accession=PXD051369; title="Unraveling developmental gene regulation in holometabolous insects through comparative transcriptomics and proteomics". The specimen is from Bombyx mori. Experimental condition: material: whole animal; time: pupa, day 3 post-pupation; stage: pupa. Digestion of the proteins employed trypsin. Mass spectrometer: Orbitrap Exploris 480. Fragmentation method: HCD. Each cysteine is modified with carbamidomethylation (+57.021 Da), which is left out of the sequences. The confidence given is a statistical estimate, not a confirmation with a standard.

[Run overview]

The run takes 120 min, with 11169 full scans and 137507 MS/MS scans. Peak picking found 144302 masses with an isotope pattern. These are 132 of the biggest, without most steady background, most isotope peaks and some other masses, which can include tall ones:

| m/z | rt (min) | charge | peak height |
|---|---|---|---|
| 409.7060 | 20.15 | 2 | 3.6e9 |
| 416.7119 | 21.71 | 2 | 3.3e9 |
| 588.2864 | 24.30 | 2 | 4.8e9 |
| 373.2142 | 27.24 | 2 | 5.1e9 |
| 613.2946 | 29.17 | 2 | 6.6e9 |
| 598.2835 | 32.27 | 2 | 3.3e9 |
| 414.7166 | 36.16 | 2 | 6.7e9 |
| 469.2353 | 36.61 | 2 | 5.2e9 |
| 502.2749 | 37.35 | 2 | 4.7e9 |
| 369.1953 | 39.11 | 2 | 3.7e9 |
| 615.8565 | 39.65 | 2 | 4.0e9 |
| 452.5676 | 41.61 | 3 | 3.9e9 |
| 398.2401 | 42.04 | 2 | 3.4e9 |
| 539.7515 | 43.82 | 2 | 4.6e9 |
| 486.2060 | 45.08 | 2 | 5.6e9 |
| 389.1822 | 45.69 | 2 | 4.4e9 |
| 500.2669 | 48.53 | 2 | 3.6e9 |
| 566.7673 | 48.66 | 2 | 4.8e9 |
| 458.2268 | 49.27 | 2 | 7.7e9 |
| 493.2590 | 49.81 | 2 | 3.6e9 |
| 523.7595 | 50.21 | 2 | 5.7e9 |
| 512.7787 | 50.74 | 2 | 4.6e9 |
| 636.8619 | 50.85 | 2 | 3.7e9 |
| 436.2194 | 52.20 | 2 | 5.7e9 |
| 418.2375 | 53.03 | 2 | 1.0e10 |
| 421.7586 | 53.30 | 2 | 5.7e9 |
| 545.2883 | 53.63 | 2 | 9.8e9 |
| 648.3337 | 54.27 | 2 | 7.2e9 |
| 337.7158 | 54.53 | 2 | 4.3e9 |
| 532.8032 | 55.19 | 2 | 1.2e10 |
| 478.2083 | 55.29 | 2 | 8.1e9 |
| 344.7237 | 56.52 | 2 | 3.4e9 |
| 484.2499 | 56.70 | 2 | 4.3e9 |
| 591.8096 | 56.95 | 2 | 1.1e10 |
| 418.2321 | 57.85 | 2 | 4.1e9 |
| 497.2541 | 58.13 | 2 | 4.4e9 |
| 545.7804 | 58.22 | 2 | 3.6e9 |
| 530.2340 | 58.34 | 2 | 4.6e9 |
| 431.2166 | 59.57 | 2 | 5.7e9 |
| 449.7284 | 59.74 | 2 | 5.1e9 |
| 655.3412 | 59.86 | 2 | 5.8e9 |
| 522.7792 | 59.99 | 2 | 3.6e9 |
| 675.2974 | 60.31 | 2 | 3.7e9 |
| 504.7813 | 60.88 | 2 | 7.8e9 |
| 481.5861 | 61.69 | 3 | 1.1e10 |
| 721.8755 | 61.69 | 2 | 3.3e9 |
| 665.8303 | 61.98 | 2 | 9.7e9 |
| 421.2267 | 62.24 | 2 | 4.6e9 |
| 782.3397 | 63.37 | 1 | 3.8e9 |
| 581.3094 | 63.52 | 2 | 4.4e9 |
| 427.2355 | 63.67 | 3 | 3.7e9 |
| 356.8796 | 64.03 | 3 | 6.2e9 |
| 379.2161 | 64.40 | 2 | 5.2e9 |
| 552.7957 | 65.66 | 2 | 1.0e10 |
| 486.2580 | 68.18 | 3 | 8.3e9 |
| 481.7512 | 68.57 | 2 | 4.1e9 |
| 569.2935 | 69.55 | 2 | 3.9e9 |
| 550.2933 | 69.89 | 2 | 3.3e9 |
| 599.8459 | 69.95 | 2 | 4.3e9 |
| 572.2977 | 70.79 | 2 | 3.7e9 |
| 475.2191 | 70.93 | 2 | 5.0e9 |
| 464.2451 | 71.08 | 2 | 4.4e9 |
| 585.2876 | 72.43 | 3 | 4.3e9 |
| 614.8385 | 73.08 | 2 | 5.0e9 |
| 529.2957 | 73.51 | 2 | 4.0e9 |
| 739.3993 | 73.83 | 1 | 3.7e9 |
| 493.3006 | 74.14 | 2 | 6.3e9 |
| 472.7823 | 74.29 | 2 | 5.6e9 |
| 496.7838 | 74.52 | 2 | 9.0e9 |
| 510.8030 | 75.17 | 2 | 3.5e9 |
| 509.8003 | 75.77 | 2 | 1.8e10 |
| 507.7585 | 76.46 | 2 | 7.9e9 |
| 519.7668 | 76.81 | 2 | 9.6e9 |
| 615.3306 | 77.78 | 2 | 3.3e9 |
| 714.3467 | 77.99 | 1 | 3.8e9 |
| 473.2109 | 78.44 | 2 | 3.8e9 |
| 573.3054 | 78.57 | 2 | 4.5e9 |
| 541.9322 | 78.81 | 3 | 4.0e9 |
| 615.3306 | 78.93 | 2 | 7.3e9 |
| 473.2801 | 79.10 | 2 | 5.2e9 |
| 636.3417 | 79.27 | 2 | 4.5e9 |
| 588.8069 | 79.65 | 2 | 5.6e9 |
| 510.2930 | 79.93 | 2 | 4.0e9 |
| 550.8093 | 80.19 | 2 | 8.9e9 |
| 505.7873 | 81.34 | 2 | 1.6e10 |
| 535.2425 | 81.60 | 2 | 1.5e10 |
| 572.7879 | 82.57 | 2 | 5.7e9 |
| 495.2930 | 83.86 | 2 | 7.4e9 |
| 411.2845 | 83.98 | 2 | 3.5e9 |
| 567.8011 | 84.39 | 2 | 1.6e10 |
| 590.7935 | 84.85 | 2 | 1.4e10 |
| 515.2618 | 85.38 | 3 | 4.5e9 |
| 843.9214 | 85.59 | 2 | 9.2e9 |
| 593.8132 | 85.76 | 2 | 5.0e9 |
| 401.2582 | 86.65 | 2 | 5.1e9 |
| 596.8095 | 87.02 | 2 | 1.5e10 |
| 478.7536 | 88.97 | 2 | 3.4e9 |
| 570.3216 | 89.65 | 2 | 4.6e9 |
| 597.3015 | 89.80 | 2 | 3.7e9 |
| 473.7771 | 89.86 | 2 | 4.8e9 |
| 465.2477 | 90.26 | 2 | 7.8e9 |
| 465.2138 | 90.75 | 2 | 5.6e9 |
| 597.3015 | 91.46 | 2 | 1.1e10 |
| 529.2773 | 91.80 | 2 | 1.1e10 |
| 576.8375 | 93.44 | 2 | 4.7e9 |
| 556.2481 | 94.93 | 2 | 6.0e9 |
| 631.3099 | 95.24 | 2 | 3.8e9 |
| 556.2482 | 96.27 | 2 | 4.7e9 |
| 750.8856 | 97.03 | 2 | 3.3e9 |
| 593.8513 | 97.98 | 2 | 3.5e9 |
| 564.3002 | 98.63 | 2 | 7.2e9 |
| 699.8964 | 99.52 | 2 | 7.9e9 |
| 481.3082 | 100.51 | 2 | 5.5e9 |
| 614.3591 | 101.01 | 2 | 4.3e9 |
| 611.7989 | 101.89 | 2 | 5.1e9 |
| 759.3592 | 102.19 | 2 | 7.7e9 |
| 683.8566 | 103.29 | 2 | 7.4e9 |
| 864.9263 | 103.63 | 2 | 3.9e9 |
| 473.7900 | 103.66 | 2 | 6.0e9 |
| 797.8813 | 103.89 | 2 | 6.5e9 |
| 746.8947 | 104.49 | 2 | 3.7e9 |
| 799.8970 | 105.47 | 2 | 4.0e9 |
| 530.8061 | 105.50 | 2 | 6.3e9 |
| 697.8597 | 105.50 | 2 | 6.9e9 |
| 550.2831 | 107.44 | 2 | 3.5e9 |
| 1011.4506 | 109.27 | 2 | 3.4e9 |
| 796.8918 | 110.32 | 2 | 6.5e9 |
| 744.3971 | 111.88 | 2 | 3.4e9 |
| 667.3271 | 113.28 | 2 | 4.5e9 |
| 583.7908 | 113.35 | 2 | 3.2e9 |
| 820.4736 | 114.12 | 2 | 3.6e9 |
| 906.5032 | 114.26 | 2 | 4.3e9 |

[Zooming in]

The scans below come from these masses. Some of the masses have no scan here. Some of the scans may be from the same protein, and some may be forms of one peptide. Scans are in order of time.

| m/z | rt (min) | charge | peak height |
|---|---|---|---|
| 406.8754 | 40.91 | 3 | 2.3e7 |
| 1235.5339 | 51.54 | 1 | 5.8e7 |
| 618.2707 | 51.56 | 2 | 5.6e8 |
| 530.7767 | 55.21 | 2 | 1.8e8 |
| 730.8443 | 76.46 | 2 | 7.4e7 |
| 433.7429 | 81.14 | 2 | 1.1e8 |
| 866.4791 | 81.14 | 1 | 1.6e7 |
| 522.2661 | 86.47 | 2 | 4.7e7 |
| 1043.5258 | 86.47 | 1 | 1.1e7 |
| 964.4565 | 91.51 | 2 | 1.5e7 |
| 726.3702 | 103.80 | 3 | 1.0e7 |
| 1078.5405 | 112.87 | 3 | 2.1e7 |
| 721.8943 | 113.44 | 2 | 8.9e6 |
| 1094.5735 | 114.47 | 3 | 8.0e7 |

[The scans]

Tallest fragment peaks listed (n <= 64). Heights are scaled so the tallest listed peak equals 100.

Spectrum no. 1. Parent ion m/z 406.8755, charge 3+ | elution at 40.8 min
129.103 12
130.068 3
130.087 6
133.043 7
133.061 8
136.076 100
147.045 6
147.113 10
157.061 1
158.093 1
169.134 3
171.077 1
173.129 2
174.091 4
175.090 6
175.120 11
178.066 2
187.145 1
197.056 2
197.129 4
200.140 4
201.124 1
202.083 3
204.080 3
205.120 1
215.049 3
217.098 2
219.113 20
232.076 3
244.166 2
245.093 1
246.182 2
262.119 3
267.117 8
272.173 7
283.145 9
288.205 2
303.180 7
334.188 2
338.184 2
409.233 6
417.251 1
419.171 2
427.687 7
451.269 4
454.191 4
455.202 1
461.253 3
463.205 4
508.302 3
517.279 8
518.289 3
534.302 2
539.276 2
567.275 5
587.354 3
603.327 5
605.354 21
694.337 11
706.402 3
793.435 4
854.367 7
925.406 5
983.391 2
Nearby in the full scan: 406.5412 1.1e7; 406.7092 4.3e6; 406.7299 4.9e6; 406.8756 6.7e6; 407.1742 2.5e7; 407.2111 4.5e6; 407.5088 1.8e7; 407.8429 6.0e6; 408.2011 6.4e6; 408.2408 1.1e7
Assigned peaks: 175.12 y1 +R, 272.17 y2 +P, 409.23 y3 +H, 205.12 y3(2+), 508.30 y4 +V, 605.35 y5 +P, 303.18 y5(2+), 706.40 y6 +T, 793.44 y7 +S, 158.09 y1-17, 283.15 a2, 169.13 internal PV-28, 197.13 internal PV, 202.08 internal NS, 262.12 internal FN, 334.19 internal PVH, 136.08 Imm-Y
Proposed peptide: YFNSTPVHPR as its M+1 isotope
Confidence: confident
Other candidates: nothing close
Source protein: Coatomer subunit gamma (copg1, Q9NKX3)

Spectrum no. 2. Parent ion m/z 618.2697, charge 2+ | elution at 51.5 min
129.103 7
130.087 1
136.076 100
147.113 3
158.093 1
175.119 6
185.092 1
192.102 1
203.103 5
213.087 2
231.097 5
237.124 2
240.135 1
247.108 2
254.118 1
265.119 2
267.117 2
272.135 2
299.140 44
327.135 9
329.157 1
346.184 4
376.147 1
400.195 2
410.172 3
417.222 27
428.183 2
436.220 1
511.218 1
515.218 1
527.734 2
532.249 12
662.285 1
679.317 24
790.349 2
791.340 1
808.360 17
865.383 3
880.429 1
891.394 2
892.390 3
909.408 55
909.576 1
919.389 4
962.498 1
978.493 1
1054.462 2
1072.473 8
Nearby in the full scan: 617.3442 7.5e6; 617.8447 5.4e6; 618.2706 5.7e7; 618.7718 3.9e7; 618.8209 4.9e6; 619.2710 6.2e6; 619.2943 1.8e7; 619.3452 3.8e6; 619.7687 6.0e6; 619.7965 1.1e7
Assigned peaks: 175.12 y1 +R, 346.18 y3 +GN, 417.22 y4 +A, 532.25 y5 +D, 679.32 y6 +F, 808.36 y7 +E, 909.41 y8 +T, 1072.47 y9 +Y, 327.14 b2 +YY, 428.18 b3 +T, 158.09 y1-17, 272.14 y2-17, 329.16 y3-17, 400.20 y4-17, 515.22 y5-17, 662.29 y6-17, 790.35 y7-18, 791.34 y7-17, 891.39 y8-18, 1054.46 y9-18, 527.73 y9-18(2+), 410.17 b3-18, 299.14 a2, 203.10 internal TE-28, 213.09 internal TE-18, 231.10 internal TE, 237.12 internal YT-28, 247.11 internal YT-18, 265.12 internal YT, 136.08 Imm-Y, 892.39 y8-18 13C
Proposed peptide: YYTEFDAGNR
Confidence: confident
Other candidates: nothing close
Source protein: CathD (692768, Q4U5S3)

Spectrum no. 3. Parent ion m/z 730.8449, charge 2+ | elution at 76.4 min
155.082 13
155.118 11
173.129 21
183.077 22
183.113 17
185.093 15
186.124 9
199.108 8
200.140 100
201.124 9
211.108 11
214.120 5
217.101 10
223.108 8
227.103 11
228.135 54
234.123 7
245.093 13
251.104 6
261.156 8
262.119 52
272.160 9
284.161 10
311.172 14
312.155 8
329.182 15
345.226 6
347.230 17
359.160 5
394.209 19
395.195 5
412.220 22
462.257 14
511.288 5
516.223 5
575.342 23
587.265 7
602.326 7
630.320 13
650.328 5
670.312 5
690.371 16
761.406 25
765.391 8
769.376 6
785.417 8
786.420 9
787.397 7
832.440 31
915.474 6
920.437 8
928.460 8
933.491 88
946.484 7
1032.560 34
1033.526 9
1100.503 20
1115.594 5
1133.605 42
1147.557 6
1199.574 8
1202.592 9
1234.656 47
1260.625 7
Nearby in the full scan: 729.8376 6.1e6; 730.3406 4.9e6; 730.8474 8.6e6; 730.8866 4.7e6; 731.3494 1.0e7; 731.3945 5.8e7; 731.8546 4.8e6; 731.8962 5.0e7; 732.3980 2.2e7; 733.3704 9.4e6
Assigned peaks: 261.16 y2 +NK, 602.33 y5 +NNL, 765.39 y6 +Y, 928.46 y7 +Y, 1100.50 y9 +GD, 1199.57 y10 +V, 262.12 b2 +FN, 245.09 b2-17, 234.12 a2
Proposed peptide: FNVGDYYNNLNK
Confidence: fairly confident
Other candidates: nothing close
Source protein: 5-hydroxyisourate hydrolase (A0A8R1WJ59)
Likely interfering peptide: NLTTVTAADLDTVK (2+), giving 228.14 b2, 329.18 b3, 347.23 y3, 462.26 y4, 575.34 y5, 690.37 y6, 761.41 y7, 832.44 y8, 933.49 y9, 1032.56 y10, 1133.61 y11, 1234.66 y12

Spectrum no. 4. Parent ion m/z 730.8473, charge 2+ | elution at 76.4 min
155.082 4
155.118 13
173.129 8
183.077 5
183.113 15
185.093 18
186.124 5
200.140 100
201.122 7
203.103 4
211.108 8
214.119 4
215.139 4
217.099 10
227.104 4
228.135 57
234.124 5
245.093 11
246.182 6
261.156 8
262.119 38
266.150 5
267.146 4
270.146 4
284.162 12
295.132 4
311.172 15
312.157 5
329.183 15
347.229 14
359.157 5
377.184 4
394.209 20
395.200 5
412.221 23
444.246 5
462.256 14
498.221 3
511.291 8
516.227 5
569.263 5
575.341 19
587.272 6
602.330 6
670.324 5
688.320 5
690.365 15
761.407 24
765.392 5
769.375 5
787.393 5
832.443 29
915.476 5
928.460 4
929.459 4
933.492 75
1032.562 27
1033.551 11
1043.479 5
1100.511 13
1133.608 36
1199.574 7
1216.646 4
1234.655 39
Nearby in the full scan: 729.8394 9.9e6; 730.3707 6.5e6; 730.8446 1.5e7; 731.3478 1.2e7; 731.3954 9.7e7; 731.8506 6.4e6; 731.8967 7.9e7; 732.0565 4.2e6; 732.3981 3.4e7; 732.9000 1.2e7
Same precursor as scan 3 and at about the same time. Recurring here: that scan's b2, y2, y5, y6, y7, y9 and y10.
Assigned peaks: 261.16 y2 +NK, 602.33 y5 +NNL, 765.39 y6 +Y, 928.46 y7 +Y, 1043.48 y8 +D, 1100.51 y9 +G, 1199.57 y10 +V, 262.12 b2 +FN, 245.09 b2-17, 234.12 a2, 929.46 y7 13C
Proposed peptide: FNVGDYYNNLNK
Confidence: fairly confident
Other candidates: nothing close
Source protein: 5-hydroxyisourate hydrolase (A0A8R1WJ59)
Likely interfering peptide: NLTTVTAADLDTVK (2+), giving 228.14 b2, 246.18 y2, 329.18 b3, 347.23 y3, 462.26 y4, 575.34 y5, 690.37 y6, 761.41 y7, 832.44 y8, 933.49 y9, 1032.56 y10, 1133.61 y11, 1234.66 y12

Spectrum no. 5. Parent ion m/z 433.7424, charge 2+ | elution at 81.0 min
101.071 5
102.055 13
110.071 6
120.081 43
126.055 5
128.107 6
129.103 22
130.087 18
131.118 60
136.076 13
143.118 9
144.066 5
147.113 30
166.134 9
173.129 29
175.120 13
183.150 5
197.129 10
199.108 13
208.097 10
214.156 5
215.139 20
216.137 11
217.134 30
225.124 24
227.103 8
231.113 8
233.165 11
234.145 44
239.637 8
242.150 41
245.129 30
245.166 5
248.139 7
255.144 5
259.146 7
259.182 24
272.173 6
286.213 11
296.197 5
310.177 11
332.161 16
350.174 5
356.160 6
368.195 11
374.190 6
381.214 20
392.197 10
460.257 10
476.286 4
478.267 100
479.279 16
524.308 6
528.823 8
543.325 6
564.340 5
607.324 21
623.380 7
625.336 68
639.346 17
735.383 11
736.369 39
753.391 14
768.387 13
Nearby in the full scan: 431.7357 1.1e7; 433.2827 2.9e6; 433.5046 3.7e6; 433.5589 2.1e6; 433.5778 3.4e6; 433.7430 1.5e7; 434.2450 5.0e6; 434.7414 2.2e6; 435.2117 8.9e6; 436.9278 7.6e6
Assigned peaks: 147.11 y1 +K, 234.15 y2 +S, 381.21 y3 +F, 478.27 y4 +P, 239.64 y4(2+), 625.34 y5 +F, 753.39 y6 +Q, 242.15 b2 +IQ, 129.10 y1-18, 130.09 y1-17, 216.14 y2-18, 460.26 y4-18, 607.32 y5-18, 735.38 y6-18, 736.37 y6-17, 368.20 y6-18(2+), 225.12 b2-17, 214.16 a2, 217.13 internal FP-28, 245.13 internal FP, 332.16 internal PFS, 392.20 internal FPF, 101.07 Imm-Q, 120.08 Imm-F
Proposed peptide: IQFPFSK
Confidence: confident
Other candidates: nothing close
Source protein: 5-hydroxyisourate hydrolase (A0A8R1WJ59)

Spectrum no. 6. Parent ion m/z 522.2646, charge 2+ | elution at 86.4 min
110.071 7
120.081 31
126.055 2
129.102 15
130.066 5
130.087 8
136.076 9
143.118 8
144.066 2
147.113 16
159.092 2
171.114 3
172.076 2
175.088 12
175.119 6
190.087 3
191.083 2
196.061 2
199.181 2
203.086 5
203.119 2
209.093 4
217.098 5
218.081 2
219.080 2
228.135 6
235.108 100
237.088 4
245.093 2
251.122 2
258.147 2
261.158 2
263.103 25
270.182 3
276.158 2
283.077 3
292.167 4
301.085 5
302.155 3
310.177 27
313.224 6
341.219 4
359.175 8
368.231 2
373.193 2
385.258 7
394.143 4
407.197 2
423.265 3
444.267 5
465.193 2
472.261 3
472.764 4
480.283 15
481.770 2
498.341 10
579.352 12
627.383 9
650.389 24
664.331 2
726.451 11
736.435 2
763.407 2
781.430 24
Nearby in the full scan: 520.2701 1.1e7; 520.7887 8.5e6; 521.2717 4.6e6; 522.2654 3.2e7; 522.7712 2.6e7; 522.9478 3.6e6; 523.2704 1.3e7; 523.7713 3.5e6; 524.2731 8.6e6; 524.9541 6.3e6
Assigned peaks: 147.11 y1 +K, 310.18 y2 +Y, 423.27 y3 +I, 480.28 y4 +G, 579.35 y5 +V, 650.39 y6 +A, 781.43 y7 +M, 263.10 b2 +DF, 394.14 b3 +M, 129.10 y1-18, 130.09 y1-17, 292.17 y2-18, 245.09 b2-18, 235.11 a2, 143.12 internal AV-28, 171.11 internal AV, 203.09 internal MA, 228.14 internal AVG, 270.18 internal VGI, 302.16 internal MAV, 341.22 internal AVGI, 359.18 internal MAVG, 120.08 Imm-F, 136.08 Imm-Y
Proposed peptide: DFMAVGIYK
Confidence: confident
Other candidates: nothing close
Source protein: 5-hydroxyisourate hydrolase (A0A8R1WJ59)

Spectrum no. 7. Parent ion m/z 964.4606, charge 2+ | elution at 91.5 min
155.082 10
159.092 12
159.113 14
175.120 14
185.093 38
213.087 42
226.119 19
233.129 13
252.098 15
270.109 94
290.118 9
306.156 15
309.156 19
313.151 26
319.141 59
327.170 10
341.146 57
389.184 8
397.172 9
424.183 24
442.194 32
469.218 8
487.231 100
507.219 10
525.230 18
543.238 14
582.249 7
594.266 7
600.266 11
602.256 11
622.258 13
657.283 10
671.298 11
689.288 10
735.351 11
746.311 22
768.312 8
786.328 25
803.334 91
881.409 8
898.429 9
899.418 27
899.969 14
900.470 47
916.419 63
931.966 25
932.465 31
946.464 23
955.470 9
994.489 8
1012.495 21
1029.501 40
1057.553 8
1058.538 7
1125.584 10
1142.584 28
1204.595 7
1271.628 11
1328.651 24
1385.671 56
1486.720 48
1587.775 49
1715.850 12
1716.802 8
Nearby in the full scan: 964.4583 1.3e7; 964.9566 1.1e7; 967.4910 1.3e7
Assigned peaks: 319.14 y2 +HY, 487.23 y4 +PA, 602.26 y5 +D, 689.29 y6 +S, 746.31 y7 +G, 803.33 y8 +G, 916.42 y9 +L, 1029.50 y10 +L, 1142.58 y11 +L, 1271.63 y12 +E, 1328.65 y13 +G, 1385.67 y14 +G, 1486.72 y15 +T, 1587.78 y16 +T, 213.09 b2 +DP, 270.11 b3 +G, 341.15 b4 +A, 442.19 b5 +T, 543.24 b6 +T, 600.27 b7 +G, 657.28 b8 +G, 786.33 b9 +E, 899.42 b10 +L, 1012.50 b11 +L, 1125.58 b12 +L, 469.22 y4-18, 252.10 b3-18, 424.18 b5-18, 525.23 b6-18, 582.25 b7-18, 768.31 b9-18, 881.41 b10-18, 994.49 b11-18, 185.09 a2, 313.15 a4, 155.08 internal PG, 226.12 internal PGA, 306.16 internal PAH
Proposed peptide: DPGATTGGELLLGGSDPAHY
Confidence: confident
Other candidates: nothing close
Source protein: CathD (692768, Q4U5S3)

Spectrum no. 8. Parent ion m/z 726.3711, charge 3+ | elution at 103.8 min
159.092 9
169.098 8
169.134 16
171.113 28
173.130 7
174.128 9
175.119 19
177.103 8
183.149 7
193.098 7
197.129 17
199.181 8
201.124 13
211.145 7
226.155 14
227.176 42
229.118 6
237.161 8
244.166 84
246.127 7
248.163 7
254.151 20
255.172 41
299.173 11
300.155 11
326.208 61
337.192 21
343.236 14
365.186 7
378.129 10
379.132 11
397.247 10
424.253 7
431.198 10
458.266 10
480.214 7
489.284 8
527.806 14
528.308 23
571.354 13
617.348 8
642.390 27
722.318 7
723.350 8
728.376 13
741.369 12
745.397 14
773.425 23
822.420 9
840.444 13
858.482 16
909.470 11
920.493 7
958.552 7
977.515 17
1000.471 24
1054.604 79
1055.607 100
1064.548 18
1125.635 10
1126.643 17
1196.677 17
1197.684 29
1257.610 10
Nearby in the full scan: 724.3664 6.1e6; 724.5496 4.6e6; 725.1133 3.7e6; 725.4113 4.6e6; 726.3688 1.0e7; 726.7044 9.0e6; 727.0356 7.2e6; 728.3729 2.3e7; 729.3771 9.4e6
Assigned peaks: 244.17 y2 +PK, 343.24 y3 +V, 458.27 y4 +D, 571.35 y5 +L, 642.39 y6 +A, 773.43 y7 +M, 920.49 y8 +F, 977.52 y9 +G, 1064.55 y10 +S, 171.11 b2 +VA, 299.17 b3 +Q, 741.37 b7, 840.44 b8 +V, 1000.47 b9 +C, 1257.61 b12 +LSG, 226.16 y2-18, 326.21 y3-17, 822.42 b8-18, 300.16 internal ALD, 431.20 internal MALD
Proposed peptide: VAQFGHTVCLSGFMALDVPK
Confidence: confident
Other candidates: nothing close
Source protein: CathD (692768, Q4U5S3)

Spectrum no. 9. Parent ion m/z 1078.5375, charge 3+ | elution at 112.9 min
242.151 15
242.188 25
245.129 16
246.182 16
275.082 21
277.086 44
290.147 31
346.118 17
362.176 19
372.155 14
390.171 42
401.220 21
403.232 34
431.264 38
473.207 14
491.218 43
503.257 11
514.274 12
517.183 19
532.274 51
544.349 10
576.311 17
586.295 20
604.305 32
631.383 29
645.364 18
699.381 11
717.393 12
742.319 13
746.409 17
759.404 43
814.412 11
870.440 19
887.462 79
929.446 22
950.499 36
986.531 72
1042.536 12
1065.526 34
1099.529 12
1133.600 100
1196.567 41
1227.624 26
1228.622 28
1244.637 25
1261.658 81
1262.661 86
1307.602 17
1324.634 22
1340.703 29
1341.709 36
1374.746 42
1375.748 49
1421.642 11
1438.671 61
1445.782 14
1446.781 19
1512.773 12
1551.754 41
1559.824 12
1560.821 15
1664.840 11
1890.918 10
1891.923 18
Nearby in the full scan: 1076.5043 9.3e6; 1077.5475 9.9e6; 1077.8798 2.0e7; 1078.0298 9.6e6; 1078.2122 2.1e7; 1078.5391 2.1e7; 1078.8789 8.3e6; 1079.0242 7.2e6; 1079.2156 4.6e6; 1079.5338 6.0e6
Assigned peaks: none
Proposed peptide: no reliable match

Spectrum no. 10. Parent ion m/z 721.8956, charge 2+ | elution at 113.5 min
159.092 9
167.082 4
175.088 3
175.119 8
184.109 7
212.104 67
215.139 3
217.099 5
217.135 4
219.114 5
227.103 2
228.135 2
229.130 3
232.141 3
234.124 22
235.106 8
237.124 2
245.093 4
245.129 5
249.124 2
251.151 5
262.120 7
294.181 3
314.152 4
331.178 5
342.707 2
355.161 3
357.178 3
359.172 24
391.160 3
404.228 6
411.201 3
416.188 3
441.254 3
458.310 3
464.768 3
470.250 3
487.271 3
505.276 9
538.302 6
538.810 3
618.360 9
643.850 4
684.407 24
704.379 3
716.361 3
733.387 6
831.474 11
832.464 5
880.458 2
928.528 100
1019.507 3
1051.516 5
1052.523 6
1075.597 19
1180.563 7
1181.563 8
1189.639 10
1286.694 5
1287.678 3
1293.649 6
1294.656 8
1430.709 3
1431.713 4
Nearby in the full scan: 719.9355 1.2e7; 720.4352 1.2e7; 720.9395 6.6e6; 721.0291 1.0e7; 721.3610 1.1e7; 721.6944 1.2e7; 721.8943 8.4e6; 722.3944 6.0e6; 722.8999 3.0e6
Assigned peaks: 175.12 y1 +R, 232.14 y2 +G, 458.31 y4 +LL, 684.41 y6 +PE, 342.71 y6(2+), 831.47 y7 +F, 928.53 y8 +P, 464.77 y8(2+), 1075.60 y9 +F, 538.30 y9(2+), 1189.64 y10 +N, 1286.69 y11 +P, 643.85 y11(2+), 359.17 internal PNF
Proposed peptide: GVPNFPFPELLGR
Confidence: confident
Other candidates: nothing close
Source protein: Uncharacterized protein (101740747, A0A8R2AL40)
Likely interfering peptide: NFELNIHLEGNFDLTGATR (3+), giving 262.12 b2, 391.16 b3, 404.23 y4, 505.28 y5, 618.36 y6, 733.39 y7, 880.46 y8, 1051.52 y10, 1180.56 y11, 1293.65 y12, 1430.71 y13

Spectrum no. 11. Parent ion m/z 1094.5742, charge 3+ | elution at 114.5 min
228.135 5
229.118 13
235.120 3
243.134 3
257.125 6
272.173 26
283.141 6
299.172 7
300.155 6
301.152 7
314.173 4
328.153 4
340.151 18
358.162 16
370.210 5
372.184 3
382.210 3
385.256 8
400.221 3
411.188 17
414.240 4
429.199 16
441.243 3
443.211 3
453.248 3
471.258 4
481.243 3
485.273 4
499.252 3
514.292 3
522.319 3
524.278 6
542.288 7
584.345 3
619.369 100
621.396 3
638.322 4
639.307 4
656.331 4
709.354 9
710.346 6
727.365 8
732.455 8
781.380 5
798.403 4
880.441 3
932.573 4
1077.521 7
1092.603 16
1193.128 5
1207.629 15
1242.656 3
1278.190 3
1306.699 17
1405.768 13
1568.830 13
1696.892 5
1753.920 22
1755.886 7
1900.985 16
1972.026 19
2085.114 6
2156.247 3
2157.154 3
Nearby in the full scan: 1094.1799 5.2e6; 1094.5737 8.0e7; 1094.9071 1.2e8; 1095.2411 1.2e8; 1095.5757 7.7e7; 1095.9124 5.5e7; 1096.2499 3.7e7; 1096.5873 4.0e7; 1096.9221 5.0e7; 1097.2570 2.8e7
Assigned peaks: 272.17 y2 +PR, 385.26 y3 +L, 522.32 y4 +H, 619.37 y5 +P, 732.46 y6 +I, 932.57 y8 +SL, 1092.60 y9 +C, 1207.63 y10 +D, 1306.70 y11 +V, 1405.77 y12 +V, 1568.83 y13 +Y, 1696.89 y14 +Q, 1753.92 y15 +G, 1900.99 y16 +F, 1972.03 y17 +A, 2085.11 y18 +I, 1193.13 y22(2+), 1242.66 y23(2+) +V, 1278.19 y24(2+) +A, 229.12 b2 +EV, 358.16 b3 +E, 429.20 b4 +A, 542.29 b5 +L, 656.33 b6 +N, 727.37 b7 +A, 798.40 b8 +A, 340.15 b3-18, 411.19 b4-18, 524.28 b5-18, 638.32 b6-18, 639.31 b6-17, 709.35 b7-18, 710.35 b7-17, 781.38 b8-17, 880.44 b9-17, 514.29 a5, 228.14 internal LN, 235.12 internal PH, 257.13 internal NAA, 299.17 internal ALN, 300.16 internal VEA, 301.15 internal GATA, 314.17 internal EAL, 370.21 internal ALNA
Proposed peptide: EVEALNAAVGATAIAFGQYVVDCSLIPHLPR
Confidence: confident
Other candidates: nothing close
Source protein: CathD (692768, Q4U5S3)

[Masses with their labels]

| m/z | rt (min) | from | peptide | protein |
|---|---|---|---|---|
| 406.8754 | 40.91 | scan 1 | YFNSTPVHPR as its M+1 isotope | copg1 |
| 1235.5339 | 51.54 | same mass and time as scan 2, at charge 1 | YYTEFDAGNR | CathD (Q4U5S3) |
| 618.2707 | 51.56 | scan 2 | YYTEFDAGNR | CathD (Q4U5S3) |
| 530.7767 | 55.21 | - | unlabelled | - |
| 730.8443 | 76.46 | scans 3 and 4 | FNVGDYYNNLNK | 5-hydroxyisourate hydrolase (A0A8R1WJ59) |
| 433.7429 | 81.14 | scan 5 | IQFPFSK | 5-hydroxyisourate hydrolase (A0A8R1WJ59) |
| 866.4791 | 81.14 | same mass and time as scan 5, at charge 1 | IQFPFSK | 5-hydroxyisourate hydrolase (A0A8R1WJ59) |
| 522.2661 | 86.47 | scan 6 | DFMAVGIYK | 5-hydroxyisourate hydrolase (A0A8R1WJ59) |
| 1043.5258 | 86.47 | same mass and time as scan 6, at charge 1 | DFMAVGIYK | 5-hydroxyisourate hydrolase (A0A8R1WJ59) |
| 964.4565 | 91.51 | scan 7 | DPGATTGGELLLGGSDPAHY | CathD (Q4U5S3) |
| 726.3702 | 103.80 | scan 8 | VAQFGHTVCLSGFMALDVPK | CathD (Q4U5S3) |
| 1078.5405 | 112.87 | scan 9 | unlabelled | - |
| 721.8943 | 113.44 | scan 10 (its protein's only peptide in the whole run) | GVPNFPFPELLGR | Uncharacterized protein (A0A8R2AL40) (rests on one peptide) |
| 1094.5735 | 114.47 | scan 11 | EVEALNAAVGATAIAFGQYVVDCSLIPHLPR | CathD (Q4U5S3) |

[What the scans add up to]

- Scans 2, 7, 8 and 11: 4 peptides of CathD (692768, Q4U5S3). These scans cover residues 211-230, 281-311, 332-351 and 367-376 of its 384 residues.
- Scans 3, 4, 5 and 6: 3 peptides of 5-hydroxyisourate hydrolase (A0A8R1WJ59). These scans cover residues 49-64 and 67-78 of its 114 residues.